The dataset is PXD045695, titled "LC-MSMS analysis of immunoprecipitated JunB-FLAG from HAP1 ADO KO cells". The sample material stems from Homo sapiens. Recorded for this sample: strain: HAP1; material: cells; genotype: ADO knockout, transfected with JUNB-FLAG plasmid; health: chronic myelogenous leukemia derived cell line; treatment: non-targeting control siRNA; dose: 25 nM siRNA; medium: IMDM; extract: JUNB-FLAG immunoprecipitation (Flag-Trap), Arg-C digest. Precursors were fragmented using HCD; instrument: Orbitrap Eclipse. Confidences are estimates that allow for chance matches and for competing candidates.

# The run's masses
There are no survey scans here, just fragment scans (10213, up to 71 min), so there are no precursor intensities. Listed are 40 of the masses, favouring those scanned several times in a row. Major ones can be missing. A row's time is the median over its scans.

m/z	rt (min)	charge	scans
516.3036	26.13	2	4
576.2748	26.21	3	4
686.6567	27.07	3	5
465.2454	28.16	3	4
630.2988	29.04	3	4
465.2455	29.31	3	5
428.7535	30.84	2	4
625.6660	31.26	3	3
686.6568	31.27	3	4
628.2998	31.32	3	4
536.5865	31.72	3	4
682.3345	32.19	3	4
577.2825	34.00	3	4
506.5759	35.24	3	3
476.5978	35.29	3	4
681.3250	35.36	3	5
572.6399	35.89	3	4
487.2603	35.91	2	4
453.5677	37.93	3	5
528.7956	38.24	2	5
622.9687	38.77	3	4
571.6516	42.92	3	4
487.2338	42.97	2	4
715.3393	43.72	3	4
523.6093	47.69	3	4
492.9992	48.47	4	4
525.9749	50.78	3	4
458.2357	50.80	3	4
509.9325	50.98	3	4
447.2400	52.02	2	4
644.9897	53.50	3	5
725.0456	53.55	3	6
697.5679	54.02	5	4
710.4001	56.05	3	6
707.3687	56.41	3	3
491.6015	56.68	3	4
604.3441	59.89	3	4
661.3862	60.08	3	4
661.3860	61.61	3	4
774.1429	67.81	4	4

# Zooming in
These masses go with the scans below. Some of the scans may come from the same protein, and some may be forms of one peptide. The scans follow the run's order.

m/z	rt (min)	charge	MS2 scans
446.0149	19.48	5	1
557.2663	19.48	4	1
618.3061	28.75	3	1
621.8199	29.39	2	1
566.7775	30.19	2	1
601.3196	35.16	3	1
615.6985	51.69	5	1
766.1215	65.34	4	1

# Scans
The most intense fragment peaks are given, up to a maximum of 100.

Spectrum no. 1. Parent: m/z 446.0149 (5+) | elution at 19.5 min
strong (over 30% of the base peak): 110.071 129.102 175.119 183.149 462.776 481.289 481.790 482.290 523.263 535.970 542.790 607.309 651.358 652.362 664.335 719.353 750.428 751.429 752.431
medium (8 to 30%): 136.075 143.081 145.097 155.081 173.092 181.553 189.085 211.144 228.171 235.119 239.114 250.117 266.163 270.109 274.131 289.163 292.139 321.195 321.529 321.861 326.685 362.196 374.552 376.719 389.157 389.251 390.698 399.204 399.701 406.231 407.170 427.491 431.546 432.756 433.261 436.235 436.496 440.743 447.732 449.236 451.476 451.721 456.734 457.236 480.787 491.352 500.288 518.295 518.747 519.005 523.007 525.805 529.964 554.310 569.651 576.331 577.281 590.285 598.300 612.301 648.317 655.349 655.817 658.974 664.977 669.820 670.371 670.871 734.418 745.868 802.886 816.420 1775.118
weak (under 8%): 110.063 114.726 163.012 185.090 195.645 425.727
Annotated peaks:
110.071 → imm H
136.075 → imm Y
175.119 → y1
235.119 → b2
270.109 → internal PGD
274.131 → b3-H2O
292.139 → b3
362.196 → y8 3+
389.157 → b4-H2O
389.251 → y3
406.231 → y6 2+
407.170 → b4
462.776 → y7 2+
500.288 → y4-H2O
518.295 → y4
542.790 → y8 2+
598.300 → y9-H2O 2+
607.309 → y9 2+
655.349 → y5
655.817 → y10-NH3 2+
664.335 → y10 2+
745.868 → y11 2+
802.886 → y12 2+
What it could be:
1. HPGDSKNYNEC[Carbamidomethyl]IRHETIR [99%]
From: Ubiquitin-conjugating enzyme E2 Z (UBE2Z, Q9H832)

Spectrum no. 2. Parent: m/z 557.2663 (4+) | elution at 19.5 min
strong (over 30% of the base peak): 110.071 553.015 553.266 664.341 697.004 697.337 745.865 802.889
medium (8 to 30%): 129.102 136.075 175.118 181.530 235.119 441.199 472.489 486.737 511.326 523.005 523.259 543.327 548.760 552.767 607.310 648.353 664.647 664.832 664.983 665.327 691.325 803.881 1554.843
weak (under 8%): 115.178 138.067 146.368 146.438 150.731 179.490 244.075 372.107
Same neutral mass as scan 1, at another charge and at about the same time. Shared peaks include scan 1's b2, y1, y9 2+, y10 2+, y11 2+ and y12 2+.
Annotated peaks:
110.071 → imm H
136.075 → imm Y
175.118 → y1
235.119 → b2
441.199 → b8-H2O 2+
523.005 → y17 4+
523.259 → y17 4+ M+1
552.767 → prec-H2O 4+
553.015 → prec-NH3 4+
553.266 → prec-NH3 4+ M+1
607.310 → y9 2+
664.341 → y10 2+
664.647 → y16 3+
664.983 → y16 3+ M+1
697.004 → y17 3+
697.337 → y17 3+ M+1
745.865 → y11 2+
802.889 → y12 2+
What it could be:
1. HPGDSKNYNEC[Carbamidomethyl]IRHETIR [90%]
From: Ubiquitin-conjugating enzyme E2 Z (UBE2Z, Q9H832)

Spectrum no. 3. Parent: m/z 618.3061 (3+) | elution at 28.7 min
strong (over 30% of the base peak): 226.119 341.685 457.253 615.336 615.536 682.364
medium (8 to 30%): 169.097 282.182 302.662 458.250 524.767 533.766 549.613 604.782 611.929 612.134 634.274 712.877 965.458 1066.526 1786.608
Annotated peaks:
169.097 → internal PA
226.119 → internal PQ
282.182 → internal PAI
341.685 → y7 2+
457.253 → y5
524.767 → y11-H2O 2+
533.766 → y11 2+
682.364 → y7
1066.526 → y11
What it could be:
1. TSPAIESTPEGTPQPAGGR [60%]
2. other [40%]
From: Inositol polyphosphate multikinase (IPMK, Q8NFU5), if the peptide is right

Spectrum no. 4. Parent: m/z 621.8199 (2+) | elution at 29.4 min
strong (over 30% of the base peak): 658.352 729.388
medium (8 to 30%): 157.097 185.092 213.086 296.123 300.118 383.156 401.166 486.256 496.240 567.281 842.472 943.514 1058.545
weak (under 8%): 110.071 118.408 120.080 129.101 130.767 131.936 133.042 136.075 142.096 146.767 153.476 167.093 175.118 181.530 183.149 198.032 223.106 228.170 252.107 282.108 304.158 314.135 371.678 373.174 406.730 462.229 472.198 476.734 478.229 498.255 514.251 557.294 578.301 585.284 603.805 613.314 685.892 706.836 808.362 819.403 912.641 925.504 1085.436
Annotated peaks:
157.097 → a2
175.118 → y1
185.092 → b2
213.086 → internal PD
282.108 → b3-H2O
296.123 → internal PDT-H2O
300.118 → b3
304.158 → y2
314.135 → internal PDT
373.174 → a4
383.156 → b4-H2O
401.166 → b4
462.229 → y4
486.256 → a5
496.240 → b5-H2O
498.255 → internal PDTLA
514.251 → b5
557.294 → a6
567.281 → b6-H2O
578.301 → y11 2+
585.284 → b6
658.352 → y6
729.388 → y7
842.472 → y8
925.504 → y9-H2O
943.514 → y9
1058.545 → y10
What it could be:
1. SPDTLAPVASER [99%]
From: CBP80/20-dependent translation initiation factor (CTIF, O43310)

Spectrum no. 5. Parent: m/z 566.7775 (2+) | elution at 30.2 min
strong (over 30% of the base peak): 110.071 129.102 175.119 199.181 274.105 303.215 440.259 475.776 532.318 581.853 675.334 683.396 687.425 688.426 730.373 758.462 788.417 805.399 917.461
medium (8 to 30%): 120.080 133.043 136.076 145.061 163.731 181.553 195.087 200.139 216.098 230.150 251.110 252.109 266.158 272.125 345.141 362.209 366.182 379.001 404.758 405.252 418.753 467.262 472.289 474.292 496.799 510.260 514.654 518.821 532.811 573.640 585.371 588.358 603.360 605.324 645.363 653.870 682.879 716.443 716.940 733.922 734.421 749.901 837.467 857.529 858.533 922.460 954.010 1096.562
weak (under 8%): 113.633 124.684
Annotated peaks:
175.119 → y1
216.098 → b2
345.141 → b3
675.334 → y5
788.417 → y6
917.461 → y7
What it could be:
1. SQEIEELER [90%]
From: CBP80/20-dependent translation initiation factor (CTIF, O43310)

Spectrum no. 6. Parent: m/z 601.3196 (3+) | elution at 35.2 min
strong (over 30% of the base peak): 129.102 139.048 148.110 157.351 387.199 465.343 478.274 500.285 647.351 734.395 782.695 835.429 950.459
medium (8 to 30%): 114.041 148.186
Annotated peaks:
387.199 → y3
500.285 → y4
647.351 → y5
734.395 → y6
835.429 → y7
950.459 → y8
What it could be:
1. KLGKNPDVDTSFLPDR [90%]
From: Protein FAM50A (FAM50A, Q14320)

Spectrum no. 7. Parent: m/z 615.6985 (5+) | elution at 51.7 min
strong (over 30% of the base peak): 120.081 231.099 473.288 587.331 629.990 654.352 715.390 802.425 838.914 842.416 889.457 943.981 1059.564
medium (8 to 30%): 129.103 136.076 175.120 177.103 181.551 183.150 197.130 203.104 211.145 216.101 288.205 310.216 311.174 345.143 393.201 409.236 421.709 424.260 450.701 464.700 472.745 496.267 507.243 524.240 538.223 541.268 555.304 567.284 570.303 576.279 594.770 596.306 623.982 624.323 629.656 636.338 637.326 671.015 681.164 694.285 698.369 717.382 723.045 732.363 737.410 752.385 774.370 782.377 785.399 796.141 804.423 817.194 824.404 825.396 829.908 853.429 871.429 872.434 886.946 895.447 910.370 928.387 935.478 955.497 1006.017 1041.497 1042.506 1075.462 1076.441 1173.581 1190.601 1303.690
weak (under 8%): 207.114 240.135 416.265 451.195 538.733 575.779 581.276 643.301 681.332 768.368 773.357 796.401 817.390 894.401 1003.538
Annotated peaks:
120.081 → imm F
175.120 → y1
183.150 → a2
211.145 → b2
409.236 → y3
496.267 → y4
594.770 → b10 2+
624.323 → y5
629.656 → y16 3+
629.990 → y16 3+ M+1
643.301 → b11 2+
737.410 → y6
773.357 → y13-H2O 2+
782.377 → y13 2+
829.908 → y14-H2O 2+
838.914 → y14 2+
886.946 → y15-NH3 2+
894.401 → b8
895.447 → y15 2+
935.478 → y16-NH3 2+
943.981 → y16 2+
What it could be:
1. IPQDHSESFFPLLTNEHTEDLQSPHR [90%]
From: Adhesion G protein-coupled receptor L3 (ADGRL3, Q9HAR2)
Probably mixed in: TENPVIMGLSSQNGQLR [z=3] - b2 231.099, y2 288.205, b3 345.143, y3 416.265, y4 473.288, b5 541.268, y5 587.331, b6 654.352, y6 715.390, y7 802.425, b8 842.416, y8 889.457, b9 955.497, y10 1059.564, y11 1190.601, y12 1303.690

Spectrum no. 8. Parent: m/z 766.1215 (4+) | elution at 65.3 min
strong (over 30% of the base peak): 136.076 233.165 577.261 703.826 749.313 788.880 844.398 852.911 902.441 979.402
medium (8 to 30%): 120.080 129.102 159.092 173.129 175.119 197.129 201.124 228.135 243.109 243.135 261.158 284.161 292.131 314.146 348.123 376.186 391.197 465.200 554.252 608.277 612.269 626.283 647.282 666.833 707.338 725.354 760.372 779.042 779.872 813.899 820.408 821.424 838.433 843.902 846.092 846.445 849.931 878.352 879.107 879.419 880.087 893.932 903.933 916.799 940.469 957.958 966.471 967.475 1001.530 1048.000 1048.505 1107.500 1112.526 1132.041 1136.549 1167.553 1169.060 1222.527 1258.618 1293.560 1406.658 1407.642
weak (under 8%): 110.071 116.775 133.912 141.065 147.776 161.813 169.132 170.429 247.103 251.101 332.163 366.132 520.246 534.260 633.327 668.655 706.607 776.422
Annotated peaks:
120.080 → imm F
136.076 → imm Y
175.119 → y1
228.135 → internal QV
233.165 → a2
243.135 → internal LE
251.101 → internal SY
261.158 → b2
292.131 → internal YQ
348.123 → internal DSY-H2O
366.132 → internal DSY
376.186 → b3
391.197 → y3
465.200 → internal DSYV
520.246 → y4
534.260 → internal LEYQ
554.252 → y10 2+
577.261 → y5
608.277 → b5-H2O
626.283 → b5
647.282 → y12 2+
703.826 → y13 2+
707.338 → b6-H2O
725.354 → b6
749.313 → y7
760.372 → y14 2+
779.872 → y15-H2O 2+
788.880 → y15 2+
838.433 → b7
843.902 → y16-H2O 2+
844.398 → y16-NH3 2+
852.911 → y16 2+
878.352 → y8
893.932 → y17-NH3 2+
902.441 → y17 2+
957.958 → y18-NH3 2+
966.471 → y18 2+
967.475 → b8
979.402 → y9
1048.000 → y19 2+
1107.500 → y10
1112.526 → y20 2+
1169.060 → y21 2+
1222.527 → y11
1258.618 → b10
1293.560 → y12
1406.658 → y13
What it could be:
1. FIDSYVLEYQVQGLLADKTEGDGESER [99%]
From: CBP80/20-dependent translation initiation factor (CTIF, O43310)

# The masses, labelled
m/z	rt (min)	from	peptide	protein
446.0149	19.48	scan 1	HPGDSKNYNEC[Carbamidomethyl]IRHETIR	UBE2Z
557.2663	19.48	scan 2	HPGDSKNYNEC[Carbamidomethyl]IRHETIR	UBE2Z
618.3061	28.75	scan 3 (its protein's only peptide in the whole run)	TSPAIESTPEGTPQPAGGR (uncertain)	IPMK, if the peptide is right (rests on one peptide)
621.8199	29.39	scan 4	SPDTLAPVASER	CTIF
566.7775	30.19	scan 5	SQEIEELER	CTIF
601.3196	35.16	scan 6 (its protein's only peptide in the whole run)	KLGKNPDVDTSFLPDR	FAM50A (rests on one peptide)
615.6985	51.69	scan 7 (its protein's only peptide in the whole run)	IPQDHSESFFPLLTNEHTEDLQSPHR	ADGRL3 (rests on one peptide)
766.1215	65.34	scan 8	FIDSYVLEYQVQGLLADKTEGDGESER	CTIF

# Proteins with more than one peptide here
- Scans 4, 5 and 8: 3 peptides of CBP80/20-dependent translation initiation factor (CTIF, O43310). These scans cover residues 18-53 and 299-310 of its 598 residues.